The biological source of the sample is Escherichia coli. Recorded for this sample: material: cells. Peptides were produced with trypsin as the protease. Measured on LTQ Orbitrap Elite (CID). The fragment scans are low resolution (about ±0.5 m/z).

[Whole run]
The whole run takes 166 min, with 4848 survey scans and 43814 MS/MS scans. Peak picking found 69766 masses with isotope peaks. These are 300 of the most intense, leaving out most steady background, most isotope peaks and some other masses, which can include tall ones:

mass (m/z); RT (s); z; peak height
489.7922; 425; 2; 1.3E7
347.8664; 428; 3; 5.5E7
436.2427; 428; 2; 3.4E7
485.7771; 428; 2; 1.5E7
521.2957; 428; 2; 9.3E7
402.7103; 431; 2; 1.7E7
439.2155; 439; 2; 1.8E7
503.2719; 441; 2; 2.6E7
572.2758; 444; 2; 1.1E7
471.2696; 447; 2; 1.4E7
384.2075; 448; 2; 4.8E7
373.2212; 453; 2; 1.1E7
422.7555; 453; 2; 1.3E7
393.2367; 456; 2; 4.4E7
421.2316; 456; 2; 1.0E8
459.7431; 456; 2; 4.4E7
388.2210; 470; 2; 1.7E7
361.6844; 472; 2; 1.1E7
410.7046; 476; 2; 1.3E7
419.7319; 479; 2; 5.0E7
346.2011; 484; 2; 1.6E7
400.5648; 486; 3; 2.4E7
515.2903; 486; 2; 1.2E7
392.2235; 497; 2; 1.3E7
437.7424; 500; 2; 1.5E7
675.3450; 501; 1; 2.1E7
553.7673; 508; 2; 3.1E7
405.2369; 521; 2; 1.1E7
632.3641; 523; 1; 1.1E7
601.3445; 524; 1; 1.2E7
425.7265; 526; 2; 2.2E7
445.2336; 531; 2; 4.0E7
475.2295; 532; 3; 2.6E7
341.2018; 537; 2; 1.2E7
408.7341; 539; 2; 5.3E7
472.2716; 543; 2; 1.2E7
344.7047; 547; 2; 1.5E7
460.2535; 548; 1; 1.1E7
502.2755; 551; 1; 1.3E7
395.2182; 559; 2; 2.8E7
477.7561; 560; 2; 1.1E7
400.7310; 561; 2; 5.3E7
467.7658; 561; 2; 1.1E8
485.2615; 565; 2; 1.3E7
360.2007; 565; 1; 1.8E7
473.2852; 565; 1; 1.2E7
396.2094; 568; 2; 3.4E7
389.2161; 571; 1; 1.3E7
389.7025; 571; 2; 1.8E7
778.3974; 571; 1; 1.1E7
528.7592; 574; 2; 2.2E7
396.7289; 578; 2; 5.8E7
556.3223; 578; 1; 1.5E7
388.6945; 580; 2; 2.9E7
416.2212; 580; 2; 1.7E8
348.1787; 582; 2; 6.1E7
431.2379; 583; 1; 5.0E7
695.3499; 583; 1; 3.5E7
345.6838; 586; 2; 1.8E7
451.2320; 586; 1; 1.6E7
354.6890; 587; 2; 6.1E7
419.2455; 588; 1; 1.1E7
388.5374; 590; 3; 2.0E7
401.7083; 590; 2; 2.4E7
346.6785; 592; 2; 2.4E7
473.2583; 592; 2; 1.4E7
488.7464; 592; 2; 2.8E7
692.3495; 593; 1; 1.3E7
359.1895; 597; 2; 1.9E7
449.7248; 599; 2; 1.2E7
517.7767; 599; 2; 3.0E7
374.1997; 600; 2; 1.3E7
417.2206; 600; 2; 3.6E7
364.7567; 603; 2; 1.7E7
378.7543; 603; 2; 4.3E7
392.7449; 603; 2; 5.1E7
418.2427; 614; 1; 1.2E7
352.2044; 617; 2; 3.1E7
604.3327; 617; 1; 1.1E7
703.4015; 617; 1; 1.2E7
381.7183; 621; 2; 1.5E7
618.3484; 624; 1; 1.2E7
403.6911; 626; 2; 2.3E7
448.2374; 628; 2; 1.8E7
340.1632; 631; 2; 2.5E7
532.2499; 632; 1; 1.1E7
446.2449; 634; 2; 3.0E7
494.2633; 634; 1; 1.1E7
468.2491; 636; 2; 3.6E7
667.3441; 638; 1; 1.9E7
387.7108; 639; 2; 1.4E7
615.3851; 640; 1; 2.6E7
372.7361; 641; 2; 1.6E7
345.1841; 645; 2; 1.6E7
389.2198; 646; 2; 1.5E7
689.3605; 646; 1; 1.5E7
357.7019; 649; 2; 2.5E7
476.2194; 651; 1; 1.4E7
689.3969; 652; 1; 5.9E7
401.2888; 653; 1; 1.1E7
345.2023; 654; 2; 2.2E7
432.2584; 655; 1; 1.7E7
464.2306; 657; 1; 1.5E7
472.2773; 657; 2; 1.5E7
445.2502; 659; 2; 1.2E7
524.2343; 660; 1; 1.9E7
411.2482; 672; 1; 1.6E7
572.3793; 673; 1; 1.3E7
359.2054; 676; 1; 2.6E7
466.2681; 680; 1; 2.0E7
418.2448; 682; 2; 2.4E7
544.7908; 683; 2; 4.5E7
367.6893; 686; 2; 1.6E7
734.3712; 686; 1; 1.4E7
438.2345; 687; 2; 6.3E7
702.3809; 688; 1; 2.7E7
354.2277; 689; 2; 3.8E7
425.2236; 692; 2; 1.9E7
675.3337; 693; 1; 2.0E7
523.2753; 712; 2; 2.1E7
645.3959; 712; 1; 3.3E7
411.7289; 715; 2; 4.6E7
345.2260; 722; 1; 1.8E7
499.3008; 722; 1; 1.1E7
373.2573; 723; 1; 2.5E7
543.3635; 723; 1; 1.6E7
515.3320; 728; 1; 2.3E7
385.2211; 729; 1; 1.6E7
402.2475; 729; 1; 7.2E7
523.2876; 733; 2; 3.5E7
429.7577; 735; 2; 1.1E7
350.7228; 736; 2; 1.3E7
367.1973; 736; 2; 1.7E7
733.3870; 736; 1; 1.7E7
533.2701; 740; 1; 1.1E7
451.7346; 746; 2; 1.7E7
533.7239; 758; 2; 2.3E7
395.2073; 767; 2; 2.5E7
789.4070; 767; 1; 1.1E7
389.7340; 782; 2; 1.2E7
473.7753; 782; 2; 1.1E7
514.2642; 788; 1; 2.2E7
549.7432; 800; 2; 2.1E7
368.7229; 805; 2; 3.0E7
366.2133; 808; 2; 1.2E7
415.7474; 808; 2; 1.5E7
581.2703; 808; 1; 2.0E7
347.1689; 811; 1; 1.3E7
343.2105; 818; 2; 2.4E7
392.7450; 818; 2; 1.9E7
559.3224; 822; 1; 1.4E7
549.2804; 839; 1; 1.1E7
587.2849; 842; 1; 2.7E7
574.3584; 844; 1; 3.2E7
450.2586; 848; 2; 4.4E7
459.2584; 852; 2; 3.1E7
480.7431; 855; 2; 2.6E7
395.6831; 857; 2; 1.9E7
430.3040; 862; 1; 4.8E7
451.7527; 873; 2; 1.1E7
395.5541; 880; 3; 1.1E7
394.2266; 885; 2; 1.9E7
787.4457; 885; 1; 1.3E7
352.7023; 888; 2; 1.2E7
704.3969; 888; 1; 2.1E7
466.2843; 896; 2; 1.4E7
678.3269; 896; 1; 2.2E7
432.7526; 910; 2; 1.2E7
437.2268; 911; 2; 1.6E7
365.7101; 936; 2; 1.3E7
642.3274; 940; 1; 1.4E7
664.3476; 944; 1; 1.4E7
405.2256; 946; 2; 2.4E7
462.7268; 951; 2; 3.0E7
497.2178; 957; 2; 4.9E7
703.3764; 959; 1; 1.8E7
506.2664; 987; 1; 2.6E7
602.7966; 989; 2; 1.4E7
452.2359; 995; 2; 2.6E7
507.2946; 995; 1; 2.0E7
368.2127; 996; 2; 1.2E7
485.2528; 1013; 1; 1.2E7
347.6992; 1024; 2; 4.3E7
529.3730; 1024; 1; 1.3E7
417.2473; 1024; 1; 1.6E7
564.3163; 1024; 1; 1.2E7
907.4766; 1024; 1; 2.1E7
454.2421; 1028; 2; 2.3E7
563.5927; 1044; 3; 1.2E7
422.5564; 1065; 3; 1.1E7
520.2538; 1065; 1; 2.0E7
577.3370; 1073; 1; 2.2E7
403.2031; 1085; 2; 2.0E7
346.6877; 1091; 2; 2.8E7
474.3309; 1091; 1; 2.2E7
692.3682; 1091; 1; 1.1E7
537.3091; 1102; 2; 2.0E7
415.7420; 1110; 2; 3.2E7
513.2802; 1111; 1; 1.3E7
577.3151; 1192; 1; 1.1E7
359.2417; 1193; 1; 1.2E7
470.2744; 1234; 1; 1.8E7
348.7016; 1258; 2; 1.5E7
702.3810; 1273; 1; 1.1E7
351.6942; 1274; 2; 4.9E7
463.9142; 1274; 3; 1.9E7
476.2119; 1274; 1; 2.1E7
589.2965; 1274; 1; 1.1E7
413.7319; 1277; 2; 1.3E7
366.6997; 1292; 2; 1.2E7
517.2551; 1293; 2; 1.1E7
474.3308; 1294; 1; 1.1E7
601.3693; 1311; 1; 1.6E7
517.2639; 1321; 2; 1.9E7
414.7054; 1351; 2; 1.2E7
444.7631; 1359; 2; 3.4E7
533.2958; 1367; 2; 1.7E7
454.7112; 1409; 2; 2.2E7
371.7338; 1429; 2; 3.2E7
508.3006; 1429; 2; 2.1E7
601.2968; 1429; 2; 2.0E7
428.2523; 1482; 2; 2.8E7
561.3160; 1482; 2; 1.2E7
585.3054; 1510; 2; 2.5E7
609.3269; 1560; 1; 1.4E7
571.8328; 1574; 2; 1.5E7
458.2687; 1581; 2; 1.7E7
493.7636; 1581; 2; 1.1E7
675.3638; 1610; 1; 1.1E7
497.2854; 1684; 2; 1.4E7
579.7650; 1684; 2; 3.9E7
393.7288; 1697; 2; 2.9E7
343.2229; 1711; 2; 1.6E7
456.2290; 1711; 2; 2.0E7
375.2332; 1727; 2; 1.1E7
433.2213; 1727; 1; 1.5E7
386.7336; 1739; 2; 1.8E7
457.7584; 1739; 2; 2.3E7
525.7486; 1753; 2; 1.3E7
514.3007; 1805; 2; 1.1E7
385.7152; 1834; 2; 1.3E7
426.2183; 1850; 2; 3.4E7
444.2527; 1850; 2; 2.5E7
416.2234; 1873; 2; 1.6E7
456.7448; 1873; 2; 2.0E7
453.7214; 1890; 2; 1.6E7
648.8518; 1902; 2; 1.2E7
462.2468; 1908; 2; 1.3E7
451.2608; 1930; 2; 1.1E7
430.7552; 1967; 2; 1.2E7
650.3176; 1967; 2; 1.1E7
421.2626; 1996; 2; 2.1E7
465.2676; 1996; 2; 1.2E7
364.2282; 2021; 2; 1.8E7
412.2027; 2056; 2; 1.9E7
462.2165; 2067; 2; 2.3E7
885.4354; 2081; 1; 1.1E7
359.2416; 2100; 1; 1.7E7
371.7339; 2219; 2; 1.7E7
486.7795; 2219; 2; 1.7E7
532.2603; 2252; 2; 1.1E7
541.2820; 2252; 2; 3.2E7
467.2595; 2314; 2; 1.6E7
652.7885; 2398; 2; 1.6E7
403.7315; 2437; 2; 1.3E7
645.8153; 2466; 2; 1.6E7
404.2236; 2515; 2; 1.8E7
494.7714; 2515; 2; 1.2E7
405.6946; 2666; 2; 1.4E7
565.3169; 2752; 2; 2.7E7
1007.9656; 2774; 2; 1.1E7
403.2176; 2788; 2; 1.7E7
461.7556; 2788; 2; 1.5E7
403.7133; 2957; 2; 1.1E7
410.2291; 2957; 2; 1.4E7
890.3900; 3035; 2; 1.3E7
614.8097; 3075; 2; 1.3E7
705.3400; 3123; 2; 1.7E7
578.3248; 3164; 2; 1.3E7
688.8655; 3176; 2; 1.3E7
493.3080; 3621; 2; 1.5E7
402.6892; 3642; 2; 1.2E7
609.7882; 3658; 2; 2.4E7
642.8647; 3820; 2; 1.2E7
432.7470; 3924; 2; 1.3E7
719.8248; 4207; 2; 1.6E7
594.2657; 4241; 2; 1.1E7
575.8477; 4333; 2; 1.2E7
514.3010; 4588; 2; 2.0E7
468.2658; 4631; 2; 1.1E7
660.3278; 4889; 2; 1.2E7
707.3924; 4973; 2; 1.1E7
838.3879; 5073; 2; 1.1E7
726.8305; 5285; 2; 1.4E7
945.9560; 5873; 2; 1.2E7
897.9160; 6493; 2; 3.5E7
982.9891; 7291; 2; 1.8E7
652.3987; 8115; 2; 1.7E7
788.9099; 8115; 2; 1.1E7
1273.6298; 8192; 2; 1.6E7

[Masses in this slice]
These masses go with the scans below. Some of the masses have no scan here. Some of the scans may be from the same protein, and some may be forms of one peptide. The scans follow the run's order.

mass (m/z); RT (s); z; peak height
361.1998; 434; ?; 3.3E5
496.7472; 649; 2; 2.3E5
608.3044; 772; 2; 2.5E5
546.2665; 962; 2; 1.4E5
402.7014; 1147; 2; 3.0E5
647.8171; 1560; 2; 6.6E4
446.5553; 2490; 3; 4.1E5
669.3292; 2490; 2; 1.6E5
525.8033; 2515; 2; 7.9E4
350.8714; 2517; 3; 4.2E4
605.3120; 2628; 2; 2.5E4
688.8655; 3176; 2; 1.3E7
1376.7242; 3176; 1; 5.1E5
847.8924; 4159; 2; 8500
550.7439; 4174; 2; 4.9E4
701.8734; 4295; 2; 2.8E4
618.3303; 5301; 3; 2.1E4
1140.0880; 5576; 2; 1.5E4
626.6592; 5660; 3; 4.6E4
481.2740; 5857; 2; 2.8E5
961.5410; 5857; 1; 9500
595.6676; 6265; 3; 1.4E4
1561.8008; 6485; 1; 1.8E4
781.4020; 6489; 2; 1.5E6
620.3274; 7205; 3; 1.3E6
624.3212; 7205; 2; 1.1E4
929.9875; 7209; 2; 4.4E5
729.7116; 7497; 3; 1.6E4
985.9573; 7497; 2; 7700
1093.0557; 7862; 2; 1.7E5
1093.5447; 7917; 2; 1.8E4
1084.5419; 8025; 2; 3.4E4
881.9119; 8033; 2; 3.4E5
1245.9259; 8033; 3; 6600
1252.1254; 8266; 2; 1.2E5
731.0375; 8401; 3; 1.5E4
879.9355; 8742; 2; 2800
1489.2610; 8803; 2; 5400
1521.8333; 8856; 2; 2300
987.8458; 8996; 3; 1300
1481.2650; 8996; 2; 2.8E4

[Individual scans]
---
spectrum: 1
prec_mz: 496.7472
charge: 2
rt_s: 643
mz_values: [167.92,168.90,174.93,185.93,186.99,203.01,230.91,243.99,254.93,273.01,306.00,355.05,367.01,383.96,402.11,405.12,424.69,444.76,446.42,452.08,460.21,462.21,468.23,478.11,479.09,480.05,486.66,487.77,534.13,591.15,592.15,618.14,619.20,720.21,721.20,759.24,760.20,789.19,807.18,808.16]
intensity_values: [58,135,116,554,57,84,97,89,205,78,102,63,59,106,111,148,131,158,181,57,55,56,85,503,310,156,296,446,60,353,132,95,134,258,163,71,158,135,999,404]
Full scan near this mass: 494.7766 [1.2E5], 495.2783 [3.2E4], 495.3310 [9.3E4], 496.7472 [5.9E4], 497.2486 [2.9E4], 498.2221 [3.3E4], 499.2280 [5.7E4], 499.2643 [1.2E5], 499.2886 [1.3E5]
Leading candidate: GKSEGEVMR, probability 99%
Fragment matches:
- y7, 807.18
- b2, 185.93
- prec-H2O(2+), 487.77
- y7 iso1, 808.16
- y5, 591.15
- y6, 720.21
- b3-H2O, 254.93
- y3, 405.12
- b2-NH3, 168.90
- y7-H2O, 789.19
- y5 iso1, 592.15
- y1, 174.93
- b4, 402.11
- b4-H2O, 383.96
- y2, 306.00
- y8(2+), 468.23
- b3, 273.01
- y4, 534.13
- b2-H2O, 167.92

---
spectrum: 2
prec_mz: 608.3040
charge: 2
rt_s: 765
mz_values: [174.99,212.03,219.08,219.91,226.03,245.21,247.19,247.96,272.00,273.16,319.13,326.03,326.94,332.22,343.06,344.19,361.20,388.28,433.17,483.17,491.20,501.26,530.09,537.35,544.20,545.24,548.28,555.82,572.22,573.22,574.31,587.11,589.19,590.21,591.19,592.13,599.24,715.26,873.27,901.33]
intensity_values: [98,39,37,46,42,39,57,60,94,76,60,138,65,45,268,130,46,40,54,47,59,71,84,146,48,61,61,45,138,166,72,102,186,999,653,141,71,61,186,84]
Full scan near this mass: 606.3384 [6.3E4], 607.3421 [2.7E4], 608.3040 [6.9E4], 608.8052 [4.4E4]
Leading candidate: AATAGEKEDAPR, probability 99%
Fragment matches:
- y3, 343.06
- b9, 873.27
- y11(2+), 573.22
- y10(2+), 537.35
- y3-NH3, 326.03
- y5, 587.11
- y1, 174.99
- y2, 272.00
- y8, 901.33
- prec-H2O(2+), 599.24
- b6, 501.26
- y6, 715.26
- b6-H2O, 483.17
- b3-H2O, 226.03

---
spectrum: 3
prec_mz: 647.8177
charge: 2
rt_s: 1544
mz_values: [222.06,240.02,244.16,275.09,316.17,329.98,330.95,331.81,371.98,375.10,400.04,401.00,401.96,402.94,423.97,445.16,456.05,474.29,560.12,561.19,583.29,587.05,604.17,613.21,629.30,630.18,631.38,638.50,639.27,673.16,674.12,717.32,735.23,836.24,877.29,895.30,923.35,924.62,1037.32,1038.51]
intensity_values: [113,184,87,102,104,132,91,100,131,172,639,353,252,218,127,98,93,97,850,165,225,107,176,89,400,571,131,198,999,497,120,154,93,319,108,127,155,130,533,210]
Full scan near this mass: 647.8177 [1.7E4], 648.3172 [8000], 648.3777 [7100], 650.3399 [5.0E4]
Leading candidate: EKNSYIC(cam)PQR, probability 99%
Fragment matches:
- y4, 560.12
- y3, 400.04
- y8, 1037.32
- y5, 673.16
- y6, 836.24
- y9(2+), 583.29
- y8 iso1, 1038.51
- prec-H2O(2+), 638.50
- b2-H2O, 240.02
- b5-H2O, 604.17
- y4 iso1, 561.19
- y7, 923.35
- b3, 371.98
- b7, 895.30
- y5 iso1, 674.12
- b7-H2O, 877.29
- b6, 735.23

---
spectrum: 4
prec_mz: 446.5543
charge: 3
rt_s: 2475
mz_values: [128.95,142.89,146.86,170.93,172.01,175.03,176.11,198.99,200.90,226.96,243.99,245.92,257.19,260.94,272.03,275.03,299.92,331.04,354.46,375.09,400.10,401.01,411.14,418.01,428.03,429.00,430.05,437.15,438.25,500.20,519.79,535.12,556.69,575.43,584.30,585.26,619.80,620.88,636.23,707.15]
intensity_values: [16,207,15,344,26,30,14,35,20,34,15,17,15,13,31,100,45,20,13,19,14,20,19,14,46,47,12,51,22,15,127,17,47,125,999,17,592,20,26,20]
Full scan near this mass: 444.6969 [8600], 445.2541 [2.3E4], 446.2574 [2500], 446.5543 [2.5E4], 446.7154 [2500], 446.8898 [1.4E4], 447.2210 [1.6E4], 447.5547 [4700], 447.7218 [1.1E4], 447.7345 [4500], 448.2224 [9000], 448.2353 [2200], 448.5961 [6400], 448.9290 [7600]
Leading candidate: VAEAEMATMEKK, probability 99%
Fragment matches:
- y10(2+), 584.30
- y11(2+), 619.80
- b2, 170.93
- a2, 142.89
- y9(2+), 519.79
- y10-H2O(2+) or y10-NH3(2+), 575.43
- y2, 275.03
- b3, 299.92
- a3, 272.03
- y5, 636.23
- y6, 707.15

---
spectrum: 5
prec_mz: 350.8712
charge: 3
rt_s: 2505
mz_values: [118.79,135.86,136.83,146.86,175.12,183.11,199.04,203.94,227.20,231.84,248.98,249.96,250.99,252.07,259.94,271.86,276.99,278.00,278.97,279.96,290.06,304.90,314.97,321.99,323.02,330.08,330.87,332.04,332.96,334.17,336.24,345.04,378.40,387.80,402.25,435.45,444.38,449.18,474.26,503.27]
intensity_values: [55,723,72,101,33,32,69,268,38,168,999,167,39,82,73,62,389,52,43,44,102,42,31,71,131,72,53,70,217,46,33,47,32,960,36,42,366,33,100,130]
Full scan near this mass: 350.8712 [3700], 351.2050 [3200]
Leading candidate: YLDGVTVRK, probability 99%
Fragment matches:
- a2, 248.98
- y7(2+), 387.80
- Imm-Y, 135.86
- b2, 276.99
- y8(2+), 444.38
- y4, 503.27
- y1, 146.86
- y4(2+), 252.07
- y6(2+), 330.08
- y3, 402.25
- b4, 449.18

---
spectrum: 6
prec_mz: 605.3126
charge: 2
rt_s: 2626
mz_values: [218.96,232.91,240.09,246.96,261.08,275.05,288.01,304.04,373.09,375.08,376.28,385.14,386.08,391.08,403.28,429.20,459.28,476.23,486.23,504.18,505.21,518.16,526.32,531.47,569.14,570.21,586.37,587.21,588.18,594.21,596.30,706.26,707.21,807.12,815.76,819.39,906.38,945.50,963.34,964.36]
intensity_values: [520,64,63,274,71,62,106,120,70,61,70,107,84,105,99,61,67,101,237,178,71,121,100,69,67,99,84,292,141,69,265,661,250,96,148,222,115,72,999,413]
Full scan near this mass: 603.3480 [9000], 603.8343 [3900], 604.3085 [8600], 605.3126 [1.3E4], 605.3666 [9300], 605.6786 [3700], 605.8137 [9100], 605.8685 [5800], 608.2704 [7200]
Leading candidate: FVGSLTSDQQK, probability 99%
Fragment matches:
- y9, 963.34
- y6, 706.26
- a2, 218.96
- y9 iso1, 964.36
- b6-H2O or y5-H2O, 587.21
- b2, 246.96
- prec-H2O(2+), 596.30
- y6 iso1, 707.21
- b5-H2O, 486.23
- y7, 819.39
- b5, 504.18
- y4, 518.16
- b3, 304.04
- y8, 906.38
- y3-H2O, 385.14
- b4, 391.08
- a5, 476.23
- y3, 403.28
- y9-H2O, 945.50
- b5 iso1, 505.21
- b4-H2O, 373.09
- y2, 275.05

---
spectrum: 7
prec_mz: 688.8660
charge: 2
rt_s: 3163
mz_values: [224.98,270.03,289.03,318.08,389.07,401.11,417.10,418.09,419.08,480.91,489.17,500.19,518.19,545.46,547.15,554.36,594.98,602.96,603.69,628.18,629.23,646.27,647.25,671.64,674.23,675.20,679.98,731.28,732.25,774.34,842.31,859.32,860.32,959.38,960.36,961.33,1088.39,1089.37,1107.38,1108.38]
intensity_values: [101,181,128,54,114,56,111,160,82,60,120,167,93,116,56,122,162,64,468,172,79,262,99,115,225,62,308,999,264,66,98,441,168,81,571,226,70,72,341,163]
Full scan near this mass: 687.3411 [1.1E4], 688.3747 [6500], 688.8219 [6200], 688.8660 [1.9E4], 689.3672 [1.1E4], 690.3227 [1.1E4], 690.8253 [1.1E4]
Leading candidate: VAVFTQGANAEAAK, probability 99%
Fragment matches:
- y8, 731.28
- y10, 960.36
- y12(2+), 603.69
- y9, 859.32
- y11, 1107.38
- prec-H2O(2+), 679.98
- y8 iso1, 732.25
- b6, 646.27
- y10 iso1, 961.33
- y7, 674.23
- b3, 270.03
- b6-H2O, 628.18
- y9 iso1, 860.32
- b5-H2O, 500.19
- y11 iso1, 1108.38
- y4, 418.09
- y3, 289.03
- y11(2+), 554.36
- y5, 489.17
- a4, 389.07
- b4, 417.10
- b6 iso1, 647.25
- y9-NH3, 842.31
- b5, 518.19
- b10, 959.38
- y11-H2O, 1089.37
- b11, 1088.39
- b8, 774.34
- y7 iso1, 675.20
- y10(2+), 480.91
- y4-NH3, 401.11

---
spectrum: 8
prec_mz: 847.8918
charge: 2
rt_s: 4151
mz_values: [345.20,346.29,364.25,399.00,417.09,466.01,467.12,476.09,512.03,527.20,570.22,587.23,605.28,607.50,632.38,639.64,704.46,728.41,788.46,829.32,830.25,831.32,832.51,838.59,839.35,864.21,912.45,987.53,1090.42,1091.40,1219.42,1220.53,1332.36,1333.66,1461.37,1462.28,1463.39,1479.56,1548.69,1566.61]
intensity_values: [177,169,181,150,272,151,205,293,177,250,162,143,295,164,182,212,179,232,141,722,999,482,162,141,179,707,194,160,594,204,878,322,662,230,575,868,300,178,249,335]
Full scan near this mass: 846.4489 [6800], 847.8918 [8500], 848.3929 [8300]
Leading candidate: (fo)-MQEQYRPEEIESK, probability 90%
Fragment matches:
- b9, 1219.42
- b6, 864.21
- b10, 1332.36
- b8, 1090.42
- b11, 1461.37
- y7, 831.32
- b9 iso1, 1220.53
- y5, 605.28
- y4, 476.09
- b3, 417.09
- b4-H2O, 527.20
- b12, 1548.69
- y10(2+), 639.64
- b8 iso1, 1091.40
- y11(2+), 704.46
- y3-H2O, 345.20
- y7 iso1, 832.51
- y8, 987.53
- b3-H2O, 399.00
- y5-H2O, 587.23
- prec-H2O(2+), 838.59

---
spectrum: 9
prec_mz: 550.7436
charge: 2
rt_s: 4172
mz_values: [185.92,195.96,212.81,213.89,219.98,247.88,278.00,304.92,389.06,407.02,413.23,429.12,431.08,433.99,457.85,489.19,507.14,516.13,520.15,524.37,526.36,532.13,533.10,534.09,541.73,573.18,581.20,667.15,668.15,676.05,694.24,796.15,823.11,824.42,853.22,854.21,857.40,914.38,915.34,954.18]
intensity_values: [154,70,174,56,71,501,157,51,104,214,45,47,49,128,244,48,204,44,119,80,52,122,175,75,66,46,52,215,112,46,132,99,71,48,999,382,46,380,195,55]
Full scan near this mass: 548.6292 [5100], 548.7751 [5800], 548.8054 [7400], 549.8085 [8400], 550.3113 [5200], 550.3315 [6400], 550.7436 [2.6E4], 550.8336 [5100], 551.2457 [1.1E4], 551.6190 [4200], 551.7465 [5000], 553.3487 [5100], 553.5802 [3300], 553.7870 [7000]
Leading candidate: SC(cam)GEFIEMK, probability 99%
Fragment matches:
- y7, 853.22
- b2, 247.88
- y7 iso1, 854.21
- y5, 667.15
- y3, 407.02
- y8(2+), 507.14
- y2, 278.00
- b6, 694.24
- b4, 433.99
- y4, 520.15
- y5 iso1, 668.15
- y3-H2O, 389.06
- y6, 796.15
- a2, 219.98
- b7, 823.11
- prec-H2O(2+), 541.73
- b8, 954.18
- b5, 581.20
- b3, 304.92
- b6-H2O, 676.05

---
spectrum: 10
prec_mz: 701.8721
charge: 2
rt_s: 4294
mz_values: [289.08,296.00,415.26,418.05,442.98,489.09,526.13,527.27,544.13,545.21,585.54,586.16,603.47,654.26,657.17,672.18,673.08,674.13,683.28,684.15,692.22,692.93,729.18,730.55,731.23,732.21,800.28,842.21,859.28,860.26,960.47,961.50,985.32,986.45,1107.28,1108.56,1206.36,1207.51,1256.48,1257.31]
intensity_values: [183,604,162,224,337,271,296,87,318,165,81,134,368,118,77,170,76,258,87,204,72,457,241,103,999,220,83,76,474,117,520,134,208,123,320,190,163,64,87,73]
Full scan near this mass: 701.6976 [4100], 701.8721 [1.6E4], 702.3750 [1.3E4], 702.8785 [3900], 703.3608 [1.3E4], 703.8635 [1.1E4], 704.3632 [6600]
Against scan 7, this peptide measures about 26.01 Da heavier. Recurring here: scan 7's y4, y5, y7, y8, y9, y10, y11 and y12(2+). Shifted by that mass: that scan's b3 to 296.00, b4 to 442.98, b5 to 544.13, b6 to 672.18, b8 to 800.28.
Leading candidate: (+26)-VAVFTQGANAEAAK, probability 85%
Fragment matches:
- y8, 731.23
- b3, 296.00
- y10, 960.47
- y9, 859.28
- prec-H2O(2+), 692.93
- y12(2+), 603.47
- b4, 442.98
- y11, 1107.28
- b5, 544.13
- b5-H2O, 526.13
- y5, 489.09
- y7, 674.13
- b7, 729.18
- y4, 418.05
- y8 iso1, 732.21
- b10, 985.32
- y3, 289.08
- b6, 672.18
- y12, 1206.36
- y6-NH3, 586.16
- y10 iso1, 961.50
- b10 iso1, 986.45
- b6-H2O, 654.26
- y9 iso1, 860.26
- b5-H2O iso1, 527.27
- b13, 1256.48
- b8, 800.28
- y7-NH3, 657.17
- y9-NH3, 842.21
- b6 iso1, 673.08
- b13 iso1, 1257.31
- y12 iso1, 1207.51

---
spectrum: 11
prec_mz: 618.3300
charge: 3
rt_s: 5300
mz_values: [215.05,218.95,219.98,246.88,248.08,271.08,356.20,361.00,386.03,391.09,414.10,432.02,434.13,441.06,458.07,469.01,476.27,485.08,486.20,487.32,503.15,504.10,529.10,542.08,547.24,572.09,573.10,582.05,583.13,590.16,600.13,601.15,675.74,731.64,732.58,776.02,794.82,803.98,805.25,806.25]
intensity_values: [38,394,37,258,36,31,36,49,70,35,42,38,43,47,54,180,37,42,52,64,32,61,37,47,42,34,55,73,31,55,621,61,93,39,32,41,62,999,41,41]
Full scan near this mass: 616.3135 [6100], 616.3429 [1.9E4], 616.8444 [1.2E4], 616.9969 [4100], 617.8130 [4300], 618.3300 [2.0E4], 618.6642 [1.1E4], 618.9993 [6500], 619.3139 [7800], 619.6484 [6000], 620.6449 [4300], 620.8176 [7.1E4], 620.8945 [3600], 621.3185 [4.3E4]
Compared with scan 6, this peptide measures about 643.36 Da heavier. Recurring here: scan 6's b2, b4 and b5.
Leading candidate: FVGSLTSDQQKLDSLSK, probability 90%
Fragment matches:
- y15(2+), 803.98
- a2, 218.95
- b2, 246.88
- y12(2+), 675.74
- b5, 504.10
- b5-H2O, 486.20
- y4, 434.13
- b4, 391.09

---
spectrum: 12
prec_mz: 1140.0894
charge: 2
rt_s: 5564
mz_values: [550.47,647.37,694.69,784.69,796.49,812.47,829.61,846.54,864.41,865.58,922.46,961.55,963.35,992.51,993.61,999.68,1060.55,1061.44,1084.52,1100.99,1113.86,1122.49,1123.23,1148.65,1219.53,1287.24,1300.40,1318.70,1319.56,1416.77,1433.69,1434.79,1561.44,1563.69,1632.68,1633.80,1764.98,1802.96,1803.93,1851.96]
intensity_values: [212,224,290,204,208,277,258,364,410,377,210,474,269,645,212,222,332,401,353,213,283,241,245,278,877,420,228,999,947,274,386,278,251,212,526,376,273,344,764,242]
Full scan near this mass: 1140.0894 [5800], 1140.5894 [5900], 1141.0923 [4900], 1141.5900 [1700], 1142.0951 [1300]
Leading candidate: KVSISTTM(ox)GAGVAVDQAGLSASVN, probability 90%
Fragment matches:
- b14, 1318.70
- b14 iso1, 1319.56
- b13, 1219.53
- b10, 992.51
- b17, 1632.68
- y10, 961.55
- b8, 864.41
- b15, 1433.69
- b17 iso1, 1633.80
- y9, 846.54
- b19, 1802.96
- y11, 1060.55
- b12, 1148.65
- b15 iso1, 1434.79
- b15-NH3, 1416.77
- y19, 1764.98
- y20, 1851.96
- y7, 647.37
- b10 iso1, 993.61

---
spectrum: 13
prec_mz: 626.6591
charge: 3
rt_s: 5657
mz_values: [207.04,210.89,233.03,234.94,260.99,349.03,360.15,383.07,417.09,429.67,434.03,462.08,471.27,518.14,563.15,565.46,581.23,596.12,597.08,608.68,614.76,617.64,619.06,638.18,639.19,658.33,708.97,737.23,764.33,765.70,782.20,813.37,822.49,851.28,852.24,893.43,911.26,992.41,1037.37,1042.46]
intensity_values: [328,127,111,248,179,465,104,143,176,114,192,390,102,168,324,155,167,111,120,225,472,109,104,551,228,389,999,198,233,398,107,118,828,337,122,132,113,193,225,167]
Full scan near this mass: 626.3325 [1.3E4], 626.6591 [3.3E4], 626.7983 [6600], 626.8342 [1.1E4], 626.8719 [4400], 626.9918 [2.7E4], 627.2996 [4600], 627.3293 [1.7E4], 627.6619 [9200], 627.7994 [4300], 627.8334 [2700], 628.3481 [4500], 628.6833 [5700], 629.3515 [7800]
Leading candidate: AYNLTSVRDPNEMLVR, probability 99%
Fragment matches:
- y12(2+), 708.97
- y14(2+), 822.49
- y10(2+), 614.76
- b3, 349.03
- y13(2+), 765.70
- b4, 462.08
- y11(2+), 658.33
- a2, 207.04
- b5, 563.15
- b2, 234.94
- b13-H2O(2+), 737.23
- y4, 518.14
- y9(2+), 565.46
- y14-H2O(2+), 813.37
- y7(2+), 429.67

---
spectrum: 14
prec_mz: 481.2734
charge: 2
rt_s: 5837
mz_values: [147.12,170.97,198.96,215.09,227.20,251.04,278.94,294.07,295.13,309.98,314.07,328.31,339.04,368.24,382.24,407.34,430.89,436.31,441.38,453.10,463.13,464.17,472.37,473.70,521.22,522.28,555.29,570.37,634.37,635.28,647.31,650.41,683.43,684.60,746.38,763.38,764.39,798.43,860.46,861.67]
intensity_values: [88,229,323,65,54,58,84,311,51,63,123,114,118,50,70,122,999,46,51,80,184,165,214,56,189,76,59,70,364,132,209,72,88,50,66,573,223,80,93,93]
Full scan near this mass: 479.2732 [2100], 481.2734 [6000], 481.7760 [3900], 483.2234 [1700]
Leading candidate: TPELNLFK, probability 99%
Fragment matches:
- y7(2+), 430.89
- y6, 763.38
- y5, 634.37
- b2, 198.96
- y2, 294.07
- a2, 170.97
- y6 iso1, 764.39
- prec-H2O(2+), 472.37
- y4, 521.22
- y5 iso1, 635.28
- y3, 407.34
- b3, 328.31
- y7, 860.46
- y1, 147.12
- b7-NH3, 798.43
- y4 iso1, 522.28
- b6-H2O, 650.41
- y6(2+), 382.24
- y6-NH3, 746.38
- b3-H2O, 309.98
- b5, 555.29
- b4, 441.38

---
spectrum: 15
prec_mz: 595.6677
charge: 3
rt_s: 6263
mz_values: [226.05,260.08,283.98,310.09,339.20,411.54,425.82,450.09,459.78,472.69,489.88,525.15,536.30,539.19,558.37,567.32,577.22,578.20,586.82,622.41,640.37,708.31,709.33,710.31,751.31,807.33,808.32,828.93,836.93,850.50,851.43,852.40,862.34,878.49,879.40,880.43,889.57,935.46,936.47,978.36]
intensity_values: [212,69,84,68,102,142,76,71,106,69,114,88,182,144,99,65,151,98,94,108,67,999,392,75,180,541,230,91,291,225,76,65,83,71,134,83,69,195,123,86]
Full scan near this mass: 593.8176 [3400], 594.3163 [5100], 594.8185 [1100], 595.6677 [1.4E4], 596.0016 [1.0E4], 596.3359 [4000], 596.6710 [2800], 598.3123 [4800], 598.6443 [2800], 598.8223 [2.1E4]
Leading candidate: IPKPGEEVQVGDYLLK, probability 99%
Fragment matches:
- y6, 708.31
- y7, 807.33
- y6 iso1, 709.33
- y15(2+), 836.93
- y7 iso1, 808.32
- b8, 850.50
- y8, 935.46
- y4, 536.30
- b7, 751.31
- b10(2+), 539.19
- y8 iso1, 936.47
- b9(2+), 489.88
- b6, 622.41
- b3, 339.20
- b9, 978.36
- b8 iso1, 851.43
- b8(2+), 425.82
- y2, 260.08

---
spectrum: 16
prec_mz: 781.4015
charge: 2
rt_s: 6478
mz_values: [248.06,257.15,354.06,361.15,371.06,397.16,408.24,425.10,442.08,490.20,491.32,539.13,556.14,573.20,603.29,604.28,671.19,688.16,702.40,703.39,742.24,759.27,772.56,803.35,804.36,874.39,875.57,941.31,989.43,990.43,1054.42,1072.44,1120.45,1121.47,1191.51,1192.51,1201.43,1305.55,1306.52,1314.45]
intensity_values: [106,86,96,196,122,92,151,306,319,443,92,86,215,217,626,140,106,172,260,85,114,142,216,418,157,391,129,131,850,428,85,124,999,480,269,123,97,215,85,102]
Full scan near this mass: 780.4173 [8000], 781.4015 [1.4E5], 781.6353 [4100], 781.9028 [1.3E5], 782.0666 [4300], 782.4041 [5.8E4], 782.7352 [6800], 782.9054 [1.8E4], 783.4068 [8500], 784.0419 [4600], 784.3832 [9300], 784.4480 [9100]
Leading candidate: AGQNAMDATVLEITK, probability 99%
Fragment matches:
- y10, 1120.45
- y9, 989.43
- y5, 603.29
- y10 iso1, 1121.47
- y4, 490.20
- y9 iso1, 990.43
- y7, 803.35
- y8, 874.39
- b5, 442.08
- b5-NH3, 425.10
- y11, 1191.51
- y6, 702.40
- b6, 573.20
- prec-H2O(2+), 772.56
- b6-NH3, 556.14
- y12, 1305.55
- y3, 361.15
- b7, 688.16
- y7 iso1, 804.36
- b8, 759.27
- y5 iso1, 604.28
- b10-H2O, 941.31
- y8 iso1, 875.57
- b11, 1072.44
- y11 iso1, 1192.51
- b4, 371.06
- b8-NH3, 742.24
- b7-NH3, 671.19
- y2, 248.06
- b13, 1314.45
- b12, 1201.43
- b4-NH3, 354.06
- y4 iso1, 491.32
- b3, 257.15
- y12 iso1, 1306.52
- b11-H2O, 1054.42
- y6 iso1, 703.39

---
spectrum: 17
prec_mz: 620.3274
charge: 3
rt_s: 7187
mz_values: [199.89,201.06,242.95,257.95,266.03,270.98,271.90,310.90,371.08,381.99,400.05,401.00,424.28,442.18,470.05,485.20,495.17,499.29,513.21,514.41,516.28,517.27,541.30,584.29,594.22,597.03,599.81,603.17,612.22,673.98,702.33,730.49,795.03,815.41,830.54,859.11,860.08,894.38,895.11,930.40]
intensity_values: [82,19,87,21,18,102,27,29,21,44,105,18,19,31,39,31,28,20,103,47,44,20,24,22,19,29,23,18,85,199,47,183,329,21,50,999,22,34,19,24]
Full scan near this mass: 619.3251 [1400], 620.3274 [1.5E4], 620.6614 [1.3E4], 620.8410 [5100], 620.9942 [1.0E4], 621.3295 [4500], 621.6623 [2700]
Leading candidate: AAGAELVGMEDLADQIKK, probability 99%
Fragment matches:
- y16(2+), 859.11
- y14(2+), 795.03
- y12(2+), 673.98
- y13(2+), 730.49
- b5, 400.05
- b6, 513.21
- b4, 270.98
- a4, 242.95
- b7, 612.22
- b3, 199.89
- y15(2+), 830.54
- y6, 702.33
- y4, 516.28
- b5-H2O, 381.99
- y17(2+), 894.38
- a6, 485.20
- b6-H2O, 495.17
- y8, 930.40
- y3-NH3, 371.08
- y7, 815.41
- y4 iso1, 517.27
- b5 iso1, 401.00

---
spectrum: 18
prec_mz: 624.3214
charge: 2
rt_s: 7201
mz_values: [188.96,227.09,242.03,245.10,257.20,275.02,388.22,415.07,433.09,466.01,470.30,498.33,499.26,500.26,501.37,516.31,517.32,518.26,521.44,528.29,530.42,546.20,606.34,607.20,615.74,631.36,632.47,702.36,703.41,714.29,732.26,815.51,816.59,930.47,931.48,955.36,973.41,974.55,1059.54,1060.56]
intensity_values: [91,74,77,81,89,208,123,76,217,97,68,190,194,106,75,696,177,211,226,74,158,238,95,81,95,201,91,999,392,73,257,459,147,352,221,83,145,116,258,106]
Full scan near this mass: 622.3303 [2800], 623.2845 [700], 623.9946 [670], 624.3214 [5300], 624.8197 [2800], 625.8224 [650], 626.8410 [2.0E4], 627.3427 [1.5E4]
Against scan 17, the neutral mass is about 611.33 Da lighter. The two peak together, so the shorter may have broken off the longer in the ion source. The peaks in common include scan 17's y4, y6, y7 and y8.
Leading candidate: GMEDLADQIKK, probability 99%
Fragment matches:
- y6, 702.36
- y4, 516.31
- y7, 815.51
- y6 iso1, 703.41
- y8, 930.47
- y9, 1059.54
- b7, 732.26
- b5, 546.20
- y9-H2O(2+), 521.44
- y8 iso1, 931.48
- b4, 433.09
- y5, 631.36
- y4-NH3, 499.26
- y4-H2O, 498.33
- y4 iso1, 517.32
- y9(2+), 530.42
- y7 iso1, 816.59
- b9, 973.41
- y3, 388.22
- y9 iso1, 1060.56
- y8(2+), 466.01
- y5 iso1, 632.47
- b2, 188.96
- y2-H2O, 257.20
- b9-H2O, 955.36
- b4-H2O, 415.07
- b5-H2O, 528.29
- b7-H2O, 714.29

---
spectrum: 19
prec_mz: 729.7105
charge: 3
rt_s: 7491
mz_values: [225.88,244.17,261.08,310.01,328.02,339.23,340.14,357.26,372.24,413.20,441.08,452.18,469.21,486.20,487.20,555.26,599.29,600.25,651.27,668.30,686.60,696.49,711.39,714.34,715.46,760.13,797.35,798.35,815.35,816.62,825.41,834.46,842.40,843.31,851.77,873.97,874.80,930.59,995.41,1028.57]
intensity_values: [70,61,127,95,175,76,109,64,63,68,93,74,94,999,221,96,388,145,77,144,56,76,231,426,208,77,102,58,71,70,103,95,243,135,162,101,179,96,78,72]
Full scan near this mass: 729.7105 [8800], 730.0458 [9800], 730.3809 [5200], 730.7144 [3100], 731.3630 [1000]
Relative to scan 14, the neutral mass is about 1225.58 Da heavier. The peaks in common include that scan's b3, b4 and b5. Moved by the same mass, divided by the ion's charge: scan 14's y6(2+) to 995.41 (y16(2+) here).
Leading candidate: TPELNLFKESWQDLPQNK, probability 99%
Fragment matches:
- y4, 486.20
- y6, 714.34
- y5, 599.29
- y7, 842.40
- y4 iso1, 487.20
- y6 iso1, 715.46
- b3, 328.02
- b14(2+), 851.77
- y5 iso1, 600.25
- b6, 668.30
- y7 iso1, 843.31
- y2, 261.08
- y7-NH3, 825.41
- b7-H2O, 797.35
- y14(2+), 873.97
- b5, 555.26
- y15(2+), 930.59
- b3-H2O, 310.01
- y4-NH3, 469.21
- b4, 441.08
- y16(2+), 995.41
- b6-NH3, 651.27
- y8, 1028.57
- b7, 815.35
- a4, 413.20

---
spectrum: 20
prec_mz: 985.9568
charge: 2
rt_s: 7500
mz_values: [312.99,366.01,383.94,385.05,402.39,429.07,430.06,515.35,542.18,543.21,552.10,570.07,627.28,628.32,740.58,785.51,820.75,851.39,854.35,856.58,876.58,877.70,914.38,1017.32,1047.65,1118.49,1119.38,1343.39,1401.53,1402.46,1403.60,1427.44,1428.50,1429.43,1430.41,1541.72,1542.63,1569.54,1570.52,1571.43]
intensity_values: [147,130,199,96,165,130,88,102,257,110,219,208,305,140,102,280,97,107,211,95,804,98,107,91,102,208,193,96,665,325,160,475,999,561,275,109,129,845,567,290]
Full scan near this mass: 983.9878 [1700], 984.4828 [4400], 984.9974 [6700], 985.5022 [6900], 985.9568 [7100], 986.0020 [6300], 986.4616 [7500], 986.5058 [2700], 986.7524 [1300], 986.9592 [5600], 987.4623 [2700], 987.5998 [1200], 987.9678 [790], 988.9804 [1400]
Leading candidate: NN(deam)TAPAPWTYDNIAYMK, probability 75% or N(deam)NTAPAPWTYDNIAYMK, probability 15%
Too few site-determining ions to place the modification firmly.
Fragment matches for the first candidate:
- y13, 1569.54
- y11, 1401.53
- y13 iso1, 1570.52
- y11 iso1, 1402.46
- y13(2+), 785.51
- a6, 542.18
- b6-H2O, 552.10
- y7, 854.35
- y9, 1118.49
- b6, 570.07
- b4-H2O, 383.94
- b3-H2O, 312.99
- y14(2+), 820.75
- y8, 1017.32

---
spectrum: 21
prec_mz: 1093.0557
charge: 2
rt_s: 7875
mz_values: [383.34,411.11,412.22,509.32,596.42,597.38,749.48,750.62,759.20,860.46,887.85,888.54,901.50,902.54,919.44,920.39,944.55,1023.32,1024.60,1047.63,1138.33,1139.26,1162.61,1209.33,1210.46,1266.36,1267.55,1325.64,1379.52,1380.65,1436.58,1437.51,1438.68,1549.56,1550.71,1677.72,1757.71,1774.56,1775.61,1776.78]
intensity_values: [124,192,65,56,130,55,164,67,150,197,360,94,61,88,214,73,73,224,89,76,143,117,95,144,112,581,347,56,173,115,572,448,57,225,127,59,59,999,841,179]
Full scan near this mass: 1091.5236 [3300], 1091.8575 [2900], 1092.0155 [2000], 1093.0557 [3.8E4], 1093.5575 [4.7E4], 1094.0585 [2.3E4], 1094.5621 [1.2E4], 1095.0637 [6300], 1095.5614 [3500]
Leading candidate: SPLLPQLGLGADYTYSNGYR, probability 99%
Fragment matches:
- y16, 1774.56
- y16 iso1, 1775.61
- y11, 1266.36
- y13, 1436.58
- y13 iso1, 1437.51
- y16(2+), 887.85
- y11 iso1, 1267.55
- y14, 1549.56
- y8, 1023.32
- b9, 919.44
- y7, 860.46
- b4, 411.11
- y12, 1379.52
- b7, 749.48
- y6, 759.20
- y10, 1209.33
- y9, 1138.33
- y10-H2O(2+) or y5, 596.42
- y14 iso1, 1550.71
- y9 iso1, 1139.26
- y12 iso1, 1380.65
- y10 iso1, 1210.46
- b12, 1162.61
- b9-NH3, 902.54
- b11, 1047.63
- y17(2+), 944.55
- b9 iso1, 920.39
- b7 iso1, 750.62
- b4 iso1, 412.22
- b9-H2O, 901.50
- y15, 1677.72
- y16-NH3, 1757.71
- b13, 1325.64
- y4, 509.32

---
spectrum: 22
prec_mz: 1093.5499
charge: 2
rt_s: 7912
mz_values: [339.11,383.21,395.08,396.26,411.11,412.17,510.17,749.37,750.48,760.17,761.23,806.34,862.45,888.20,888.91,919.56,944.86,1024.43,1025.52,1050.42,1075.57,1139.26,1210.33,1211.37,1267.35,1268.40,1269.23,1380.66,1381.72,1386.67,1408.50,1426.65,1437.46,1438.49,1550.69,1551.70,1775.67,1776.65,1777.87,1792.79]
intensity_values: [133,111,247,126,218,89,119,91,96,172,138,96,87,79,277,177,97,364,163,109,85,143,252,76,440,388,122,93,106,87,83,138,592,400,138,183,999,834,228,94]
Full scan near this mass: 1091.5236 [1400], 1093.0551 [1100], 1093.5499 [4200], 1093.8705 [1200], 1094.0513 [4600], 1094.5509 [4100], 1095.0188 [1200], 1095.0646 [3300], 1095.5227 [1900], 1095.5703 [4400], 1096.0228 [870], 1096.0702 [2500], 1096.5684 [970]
Against scan 21, the neutral mass is about 0.99 Da heavier. Recurring here: that scan's b4, b7, b9, y16(2+) and y17(2+).
Leading candidate: SPLLPQLGLGADYTYSN(deam)GYR, probability 90%
Fragment matches:
- y16, 1775.67
- y16 iso1, 1776.65
- y13, 1437.46
- y11, 1267.35
- y13 iso1, 1438.49
- y11 iso1, 1268.40
- y8, 1024.43
- y10, 1210.33
- y3, 395.08
- b4, 411.11
- b9, 919.56
- y6, 760.17
- y8 iso1, 1025.52
- y9, 1139.26
- y14, 1550.69
- b14, 1426.65
- y4, 510.17
- a4, 383.21
- y19(2+), 1050.42
- y17(2+), 944.86
- b8, 806.34
- y12, 1380.66
- b7, 749.37
- y16(2+), 888.20
- y10 iso1, 1211.37

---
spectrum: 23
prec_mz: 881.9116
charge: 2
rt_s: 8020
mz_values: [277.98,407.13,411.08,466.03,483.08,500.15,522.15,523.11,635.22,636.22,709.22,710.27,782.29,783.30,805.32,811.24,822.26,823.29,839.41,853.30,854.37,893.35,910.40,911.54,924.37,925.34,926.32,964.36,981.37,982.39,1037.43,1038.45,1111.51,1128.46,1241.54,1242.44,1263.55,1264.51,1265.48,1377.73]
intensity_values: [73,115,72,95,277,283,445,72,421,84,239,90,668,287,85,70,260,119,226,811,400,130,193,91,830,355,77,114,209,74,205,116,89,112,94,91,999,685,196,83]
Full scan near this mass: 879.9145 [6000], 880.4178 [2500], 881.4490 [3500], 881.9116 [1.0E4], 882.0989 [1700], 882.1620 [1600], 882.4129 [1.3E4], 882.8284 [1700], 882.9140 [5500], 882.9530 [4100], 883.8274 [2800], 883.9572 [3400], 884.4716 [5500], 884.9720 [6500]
Leading candidate: AAENNPELAAFIDECR, probability 99%
Fragment matches:
- y11, 1263.55
- y8, 924.37
- y7, 853.30
- y11 iso1, 1264.51
- y6, 782.29
- y4, 522.15
- y5, 635.22
- y7 iso1, 854.37
- y8 iso1, 925.34
- y6 iso1, 783.30
- b5, 500.15
- b5-NH3, 483.08
- b8-NH3, 822.26
- b7-NH3, 709.22
- b8, 839.41
- b10, 981.37
- y9, 1037.43
- b9, 910.40
- b9-NH3, 893.35
- b8-NH3 iso1, 823.29
- y9 iso1, 1038.45
- y3, 407.13
- b10-NH3, 964.36
- b11, 1128.46
- b12, 1241.54
- b9 iso1, 911.54
- b12 iso1, 1242.44
- b7-NH3 iso1, 710.27
- b11-NH3, 1111.51
- y5 iso1, 636.22
- y12, 1377.73
- b10 iso1, 982.39
- y2, 277.98
- y4 iso1, 523.11

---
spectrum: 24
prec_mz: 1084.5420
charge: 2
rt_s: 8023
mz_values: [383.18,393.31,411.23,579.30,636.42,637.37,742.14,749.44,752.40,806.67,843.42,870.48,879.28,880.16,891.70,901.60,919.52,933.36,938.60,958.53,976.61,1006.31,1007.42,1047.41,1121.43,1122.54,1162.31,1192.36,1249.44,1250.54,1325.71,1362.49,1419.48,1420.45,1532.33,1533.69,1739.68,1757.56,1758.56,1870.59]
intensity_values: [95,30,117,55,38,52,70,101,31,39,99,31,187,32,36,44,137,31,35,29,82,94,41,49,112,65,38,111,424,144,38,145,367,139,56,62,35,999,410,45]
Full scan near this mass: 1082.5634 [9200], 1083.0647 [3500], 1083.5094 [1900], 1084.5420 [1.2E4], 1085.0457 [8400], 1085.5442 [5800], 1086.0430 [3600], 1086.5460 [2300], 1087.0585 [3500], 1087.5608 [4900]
Compared with scan 21, this peptide measures about 17.03 Da lighter. The peaks in common include scan 21's b4, b7, b9, b11, b12 and b13. Shifted by that mass: that scan's y6 to 742.14, y7 to 843.42, y8 to 1006.31, y9 to 1121.43, y10 to 1192.36.
Leading candidate: SPLLPQLGLGADYTYSN(-nh3)GYR, probability 70%
Fragment matches:
- y16, 1757.56
- y11, 1249.44
- y16 iso1, 1758.56
- y13, 1419.48
- y16(2+), 879.28
- y12, 1362.49
- y11 iso1, 1250.54
- y13 iso1, 1420.45
- b9, 919.52
- b4, 411.23
- y9, 1121.43
- y10, 1192.36
- b7, 749.44
- y7, 843.42
- a4, 383.18
- y8, 1006.31
- b10, 976.61
- y6, 742.14
- y9 iso1, 1122.54
- y5, 579.30
- b11, 1047.41
- b9-H2O, 901.60
- y8 iso1, 1007.42
- b12, 1162.31
- b6, 636.42
- b13, 1325.71
- y16-H2O, 1739.68
- y16-H2O(2+), 870.48
- b4-H2O, 393.31
- b10-H2O, 958.53

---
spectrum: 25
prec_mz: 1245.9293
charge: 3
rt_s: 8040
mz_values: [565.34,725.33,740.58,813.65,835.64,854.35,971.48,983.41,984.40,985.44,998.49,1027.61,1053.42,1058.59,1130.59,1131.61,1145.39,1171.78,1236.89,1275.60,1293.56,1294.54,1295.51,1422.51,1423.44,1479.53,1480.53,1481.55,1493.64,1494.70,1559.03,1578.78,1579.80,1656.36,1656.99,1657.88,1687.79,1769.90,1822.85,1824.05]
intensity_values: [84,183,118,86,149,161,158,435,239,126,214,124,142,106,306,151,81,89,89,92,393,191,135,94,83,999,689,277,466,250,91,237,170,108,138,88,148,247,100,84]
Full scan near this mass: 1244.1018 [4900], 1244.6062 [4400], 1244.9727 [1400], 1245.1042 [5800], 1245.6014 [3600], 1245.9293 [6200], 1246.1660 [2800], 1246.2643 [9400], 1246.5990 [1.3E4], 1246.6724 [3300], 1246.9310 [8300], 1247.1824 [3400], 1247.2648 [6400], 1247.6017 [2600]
Leading candidate: VVM(ox)EKPLGTSLATSQEINDQVGEYFEEC(cam)QVYR, probability 90%
Fragment matches:
- y11, 1479.53
- y11 iso1, 1480.53
- y7, 983.41
- y9, 1293.56
- y8, 1130.59
- y7 iso1, 984.40
- y12, 1578.78
- y9 iso1, 1294.54
- y5, 725.33
- y12 iso1, 1579.80
- y6, 854.35
- b9, 971.48
- y8 iso1, 1131.61
- b16-H2O(2+), 835.64
- b16, 1687.79
- y11(2+), 740.58
- b10, 1058.59
- y10, 1422.51
- y9-H2O, 1275.60
- y4, 565.34
- y10 iso1, 1423.44

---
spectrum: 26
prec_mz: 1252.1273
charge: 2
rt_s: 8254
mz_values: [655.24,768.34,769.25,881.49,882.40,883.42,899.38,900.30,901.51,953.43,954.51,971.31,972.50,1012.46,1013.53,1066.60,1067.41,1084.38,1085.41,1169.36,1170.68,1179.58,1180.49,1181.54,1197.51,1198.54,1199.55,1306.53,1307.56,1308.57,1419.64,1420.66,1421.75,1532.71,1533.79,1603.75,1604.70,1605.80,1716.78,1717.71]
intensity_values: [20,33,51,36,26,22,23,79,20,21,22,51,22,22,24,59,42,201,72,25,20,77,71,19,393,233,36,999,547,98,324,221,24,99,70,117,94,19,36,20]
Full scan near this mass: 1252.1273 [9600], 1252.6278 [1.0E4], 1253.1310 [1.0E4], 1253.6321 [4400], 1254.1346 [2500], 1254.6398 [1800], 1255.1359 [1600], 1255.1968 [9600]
Leading candidate: GQMPEDEIALLPEEYQVESVVK, probability 60%
Fragment matches:
- y11, 1306.53
- y11 iso1, 1307.56
- b11, 1197.51
- y12, 1419.64
- b11 iso1, 1198.54
- y12 iso1, 1420.66
- b10, 1084.38
- y14, 1603.75
- y13, 1532.71
- y14 iso1, 1604.70
- b8, 900.30
- b11-H2O, 1179.58
- b10 iso1, 1085.41
- y13 iso1, 1533.79
- b9, 971.31
- b7-H2O, 769.25
- y15, 1716.78
- b9 iso1, 972.50
- b9-H2O, 953.43
- y15 iso1, 1717.71

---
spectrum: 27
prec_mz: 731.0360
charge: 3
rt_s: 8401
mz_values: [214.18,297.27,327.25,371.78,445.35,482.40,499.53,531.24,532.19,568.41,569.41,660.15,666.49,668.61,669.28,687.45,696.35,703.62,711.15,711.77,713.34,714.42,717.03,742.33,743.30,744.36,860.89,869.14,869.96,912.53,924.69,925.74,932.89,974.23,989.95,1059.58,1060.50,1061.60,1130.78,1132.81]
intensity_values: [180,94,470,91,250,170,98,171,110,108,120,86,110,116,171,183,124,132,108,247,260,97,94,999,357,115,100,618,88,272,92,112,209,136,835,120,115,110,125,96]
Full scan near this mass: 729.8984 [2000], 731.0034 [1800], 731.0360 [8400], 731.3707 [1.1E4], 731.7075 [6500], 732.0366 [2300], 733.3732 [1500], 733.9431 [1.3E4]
Leading candidate: NVLQPIGWDAFGLPAEGAAVK with a calcium ion in place of two protons (+37.947 Da) (unlocalised), probability 40%
Fragment matches:
- y8, 742.33
- y19(2+), 989.95
- y17(2+), 869.14
- b3, 327.25
- y8 iso1, 743.30
- y10, 912.53
- y5, 445.35
- y18(2+), 932.89
- b2, 214.18
- y12, 1130.78
- y11, 1059.58
- y8(2+), 371.78

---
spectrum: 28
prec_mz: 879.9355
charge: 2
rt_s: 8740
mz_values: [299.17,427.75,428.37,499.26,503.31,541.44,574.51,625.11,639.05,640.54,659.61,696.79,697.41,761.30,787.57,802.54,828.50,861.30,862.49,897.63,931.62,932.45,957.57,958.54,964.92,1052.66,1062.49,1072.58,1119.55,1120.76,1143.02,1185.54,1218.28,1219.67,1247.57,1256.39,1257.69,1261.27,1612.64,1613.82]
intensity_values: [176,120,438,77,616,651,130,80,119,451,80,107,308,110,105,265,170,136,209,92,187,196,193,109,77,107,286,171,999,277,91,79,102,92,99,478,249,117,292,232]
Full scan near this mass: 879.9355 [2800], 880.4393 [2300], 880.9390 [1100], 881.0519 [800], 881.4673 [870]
Leading candidate: (fo)-AAGAELVGMEDLADQIK, probability 90%
Fragment matches:
- y10, 1119.55
- b6, 541.44
- y4, 503.31
- b13, 1256.39
- b7, 640.54
- b5, 428.37
- b8, 697.41
- b16, 1612.64
- y9, 1062.49
- y7, 802.54
- b16 iso1, 1613.82
- b10, 957.57
- y8, 931.62
- b4, 299.17
- b11, 1072.58
- b9, 828.50
- y5, 574.51
- b10 iso1, 958.54
- b12, 1185.54

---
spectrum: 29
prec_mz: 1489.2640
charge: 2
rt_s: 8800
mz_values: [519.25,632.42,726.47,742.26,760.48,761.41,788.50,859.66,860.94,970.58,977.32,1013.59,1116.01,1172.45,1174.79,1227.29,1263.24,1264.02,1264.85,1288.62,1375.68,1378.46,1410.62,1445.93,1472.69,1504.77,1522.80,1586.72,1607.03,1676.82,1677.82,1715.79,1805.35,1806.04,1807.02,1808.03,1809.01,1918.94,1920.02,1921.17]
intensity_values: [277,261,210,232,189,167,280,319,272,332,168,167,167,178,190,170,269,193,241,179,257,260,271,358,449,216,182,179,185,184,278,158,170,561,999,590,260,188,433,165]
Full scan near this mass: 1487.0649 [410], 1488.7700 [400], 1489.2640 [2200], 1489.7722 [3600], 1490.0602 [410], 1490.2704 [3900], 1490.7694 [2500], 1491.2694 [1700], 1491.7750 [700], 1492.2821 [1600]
Leading candidate: AVAEGANM(ox)PTTIEATELFQQAGVLFAPGK, probability 90%
Fragment matches:
- y17, 1806.04
- y10-NH3, 970.58
- y9, 859.66
- y8, 788.50
- y5, 519.25
- y6, 632.42
- y13, 1375.68
- b8-H2O, 742.26
- y14, 1504.77
- b8, 760.48
- y18, 1918.94
- y16, 1676.82
- b12, 1172.45
- b17, 1715.79

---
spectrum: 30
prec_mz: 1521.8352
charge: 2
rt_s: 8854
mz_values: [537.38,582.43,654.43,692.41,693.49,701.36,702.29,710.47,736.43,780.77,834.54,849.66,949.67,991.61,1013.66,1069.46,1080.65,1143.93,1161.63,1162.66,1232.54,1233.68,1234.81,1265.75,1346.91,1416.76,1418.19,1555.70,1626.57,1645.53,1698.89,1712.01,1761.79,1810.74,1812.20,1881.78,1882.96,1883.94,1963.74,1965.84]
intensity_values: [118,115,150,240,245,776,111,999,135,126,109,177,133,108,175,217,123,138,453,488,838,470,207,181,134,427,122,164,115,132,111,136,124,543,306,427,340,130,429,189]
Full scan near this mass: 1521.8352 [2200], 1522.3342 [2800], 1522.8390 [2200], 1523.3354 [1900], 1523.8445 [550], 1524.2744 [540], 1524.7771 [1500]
Leading candidate: GVAVPEQVSVIGFDDIAIAPYTVPALSSVK, probability 60%
Fragment matches:
- y12, 1232.54
- y7, 701.36
- b18, 1810.74
- y12 iso1, 1233.68
- y11, 1161.63
- y19, 1963.74
- b19, 1881.78
- y14, 1416.76
- b19 iso1, 1882.96
- b13-H2O, 1265.75
- b16, 1626.57
- y7 iso1, 702.29

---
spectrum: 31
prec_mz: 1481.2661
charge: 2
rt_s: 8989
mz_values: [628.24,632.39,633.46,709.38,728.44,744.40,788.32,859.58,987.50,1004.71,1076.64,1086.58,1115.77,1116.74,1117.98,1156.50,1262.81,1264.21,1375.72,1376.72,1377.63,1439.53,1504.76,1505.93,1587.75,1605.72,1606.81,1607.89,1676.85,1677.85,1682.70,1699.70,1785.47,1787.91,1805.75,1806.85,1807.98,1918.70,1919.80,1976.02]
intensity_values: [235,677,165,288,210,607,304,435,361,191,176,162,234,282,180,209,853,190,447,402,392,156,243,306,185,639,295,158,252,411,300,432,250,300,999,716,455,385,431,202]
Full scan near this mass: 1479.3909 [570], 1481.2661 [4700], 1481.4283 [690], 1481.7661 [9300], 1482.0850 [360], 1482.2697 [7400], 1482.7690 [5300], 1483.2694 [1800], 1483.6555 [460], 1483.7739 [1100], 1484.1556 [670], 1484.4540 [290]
Against scan 29, this peptide measures about 16.00 Da lighter. Shared peaks include that scan's y6, y8, y9, y13, y14, y16, y17 and y18. Shifted by that mass: that scan's b8 to 744.40, b12 to 1156.50, b17 to 1699.70.
Leading candidate: AVAEGANMPTTIEATELFQQAGVLFAPGK, probability 90%
Fragment matches:
- y17, 1805.75
- y12, 1262.81
- y17 iso1, 1806.85
- y6, 632.39
- y15, 1605.72
- b8, 744.40
- y13, 1375.72
- y9, 859.58
- b17, 1699.70
- y18 iso1, 1919.80
- y13 iso1, 1376.72
- y18, 1918.70
- y10, 987.50
- y8, 788.32
- b17-NH3, 1682.70
- y15 iso1, 1606.81
- y16, 1676.85
- y14, 1504.76
- y11, 1115.77
- b12, 1156.50
- y15-H2O, 1587.75
- y6 iso1, 633.46
- b15-H2O, 1439.53

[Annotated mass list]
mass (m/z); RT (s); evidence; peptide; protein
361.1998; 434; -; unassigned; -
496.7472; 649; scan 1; GKSEGEVMR; gdhA
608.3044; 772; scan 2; AATAGEKEDAPR; proQ
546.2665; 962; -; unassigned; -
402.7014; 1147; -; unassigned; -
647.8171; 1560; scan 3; EKNSYIC(cam)PQR; rlmA
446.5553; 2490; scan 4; VAEAEMATMEKK; leuS
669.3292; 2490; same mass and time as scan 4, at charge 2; VAEAEMATMEKK; leuS
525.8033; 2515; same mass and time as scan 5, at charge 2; YLDGVTVRK; leuS
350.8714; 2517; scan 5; YLDGVTVRK; leuS
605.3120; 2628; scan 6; FVGSLTSDQQK; evgA
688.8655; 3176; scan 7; VAVFTQGANAEAAK; rplA
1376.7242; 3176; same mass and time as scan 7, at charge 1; VAVFTQGANAEAAK; rplA
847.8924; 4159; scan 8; (fo)-MQEQYRPEEIESK; leuS
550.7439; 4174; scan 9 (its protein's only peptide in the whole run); SC(cam)GEFIEMK; yfgJ (rests on one peptide)
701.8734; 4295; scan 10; (+26)-VAVFTQGANAEAAK; rplA
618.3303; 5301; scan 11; FVGSLTSDQQKLDSLSK; evgA
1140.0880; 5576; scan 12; KVSISTTM(ox)GAGVAVDQAGLSASVN; rplA
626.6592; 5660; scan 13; AYNLTSVRDPNEMLVR; rsmG
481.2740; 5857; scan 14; TPELNLFK; zwf
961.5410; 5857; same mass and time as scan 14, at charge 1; TPELNLFK; zwf
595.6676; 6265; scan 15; IPKPGEEVQVGDYLLK; yegH
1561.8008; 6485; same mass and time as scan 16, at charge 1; AGQNAMDATVLEITK; proQ
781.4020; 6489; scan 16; AGQNAMDATVLEITK; proQ
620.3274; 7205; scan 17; AAGAELVGMEDLADQIKK; rplA
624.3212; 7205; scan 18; GMEDLADQIKK; rplA
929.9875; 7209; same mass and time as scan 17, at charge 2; AAGAELVGMEDLADQIKK; rplA
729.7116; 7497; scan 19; TPELNLFKESWQDLPQNK; zwf
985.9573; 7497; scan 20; NN(deam)TAPAPWTYDNIAYMK (site uncertain); leuS
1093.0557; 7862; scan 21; SPLLPQLGLGADYTYSNGYR; tolC
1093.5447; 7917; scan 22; SPLLPQLGLGADYTYSN(deam)GYR; tolC
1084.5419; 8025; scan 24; SPLLPQLGLGADYTYSN(-nh3)GYR (uncertain); tolC, if the peptide is right
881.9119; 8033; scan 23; AAENNPELAAFIDECR; leuS
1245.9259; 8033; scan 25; VVM(ox)EKPLGTSLATSQEINDQVGEYFEEC(cam)QVYR; zwf
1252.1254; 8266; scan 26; GQMPEDEIALLPEEYQVESVVK (uncertain); rsmG, if the peptide is right
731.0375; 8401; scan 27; NVLQPIGWDAFGLPAEGAAVK + a calcium ion in place of two protons (+37.947 Da) (site open) (only a guess); leuS, if the peptide is right
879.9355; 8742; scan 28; (fo)-AAGAELVGMEDLADQIK; rplA
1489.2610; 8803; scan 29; AVAEGANM(ox)PTTIEATELFQQAGVLFAPGK; gdhA
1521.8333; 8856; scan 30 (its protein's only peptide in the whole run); GVAVPEQVSVIGFDDIAIAPYTVPALSSVK (uncertain); ascG, if the peptide is right (rests on one peptide)
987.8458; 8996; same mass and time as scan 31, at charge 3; AVAEGANMPTTIEATELFQQAGVLFAPGK; gdhA
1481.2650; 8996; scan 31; AVAEGANMPTTIEATELFQQAGVLFAPGK; gdhA

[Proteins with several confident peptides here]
- Scans 1, 29 and 31: 2 peptides of NADP-specific glutamate dehydrogenase (gdhA, P00370). These scans cover residues 137-145 and 342-370 of its 447 residues.
- Scans 2 and 16: 2 peptides of RNA chaperone ProQ (proQ, P45577). These scans cover residues 125-136 and 196-210 of its 232 residues.
- Scans 4, 5, 8, 20 and 23: 5 peptides of Leucine--tRNA ligase (leuS, P07813). These scans cover residues 1-13, 93-109, 271-286, 290-301 and 838-846 of its 860 residues. Scan 27 may belong here too.
- Scans 6 and 11: 2 peptides of DNA-binding transcriptional activator EvgA (evgA, P0ACZ6). These scans cover residues 130-146 of its 204 residues.
- Scans 7, 10, 12, 17, 18 and 28: 5 peptides of Large ribosomal subunit protein uL1 (rplA, P0A7L2). These scans cover residues 75-106 and 211-234 of its 234 residues.
- Scans 14, 19 and 25: 3 peptides of Glucose-6-phosphate 1-dehydrogenase (zwf, P0AC53). These scans cover residues 143-174 and 354-371 of its 491 residues.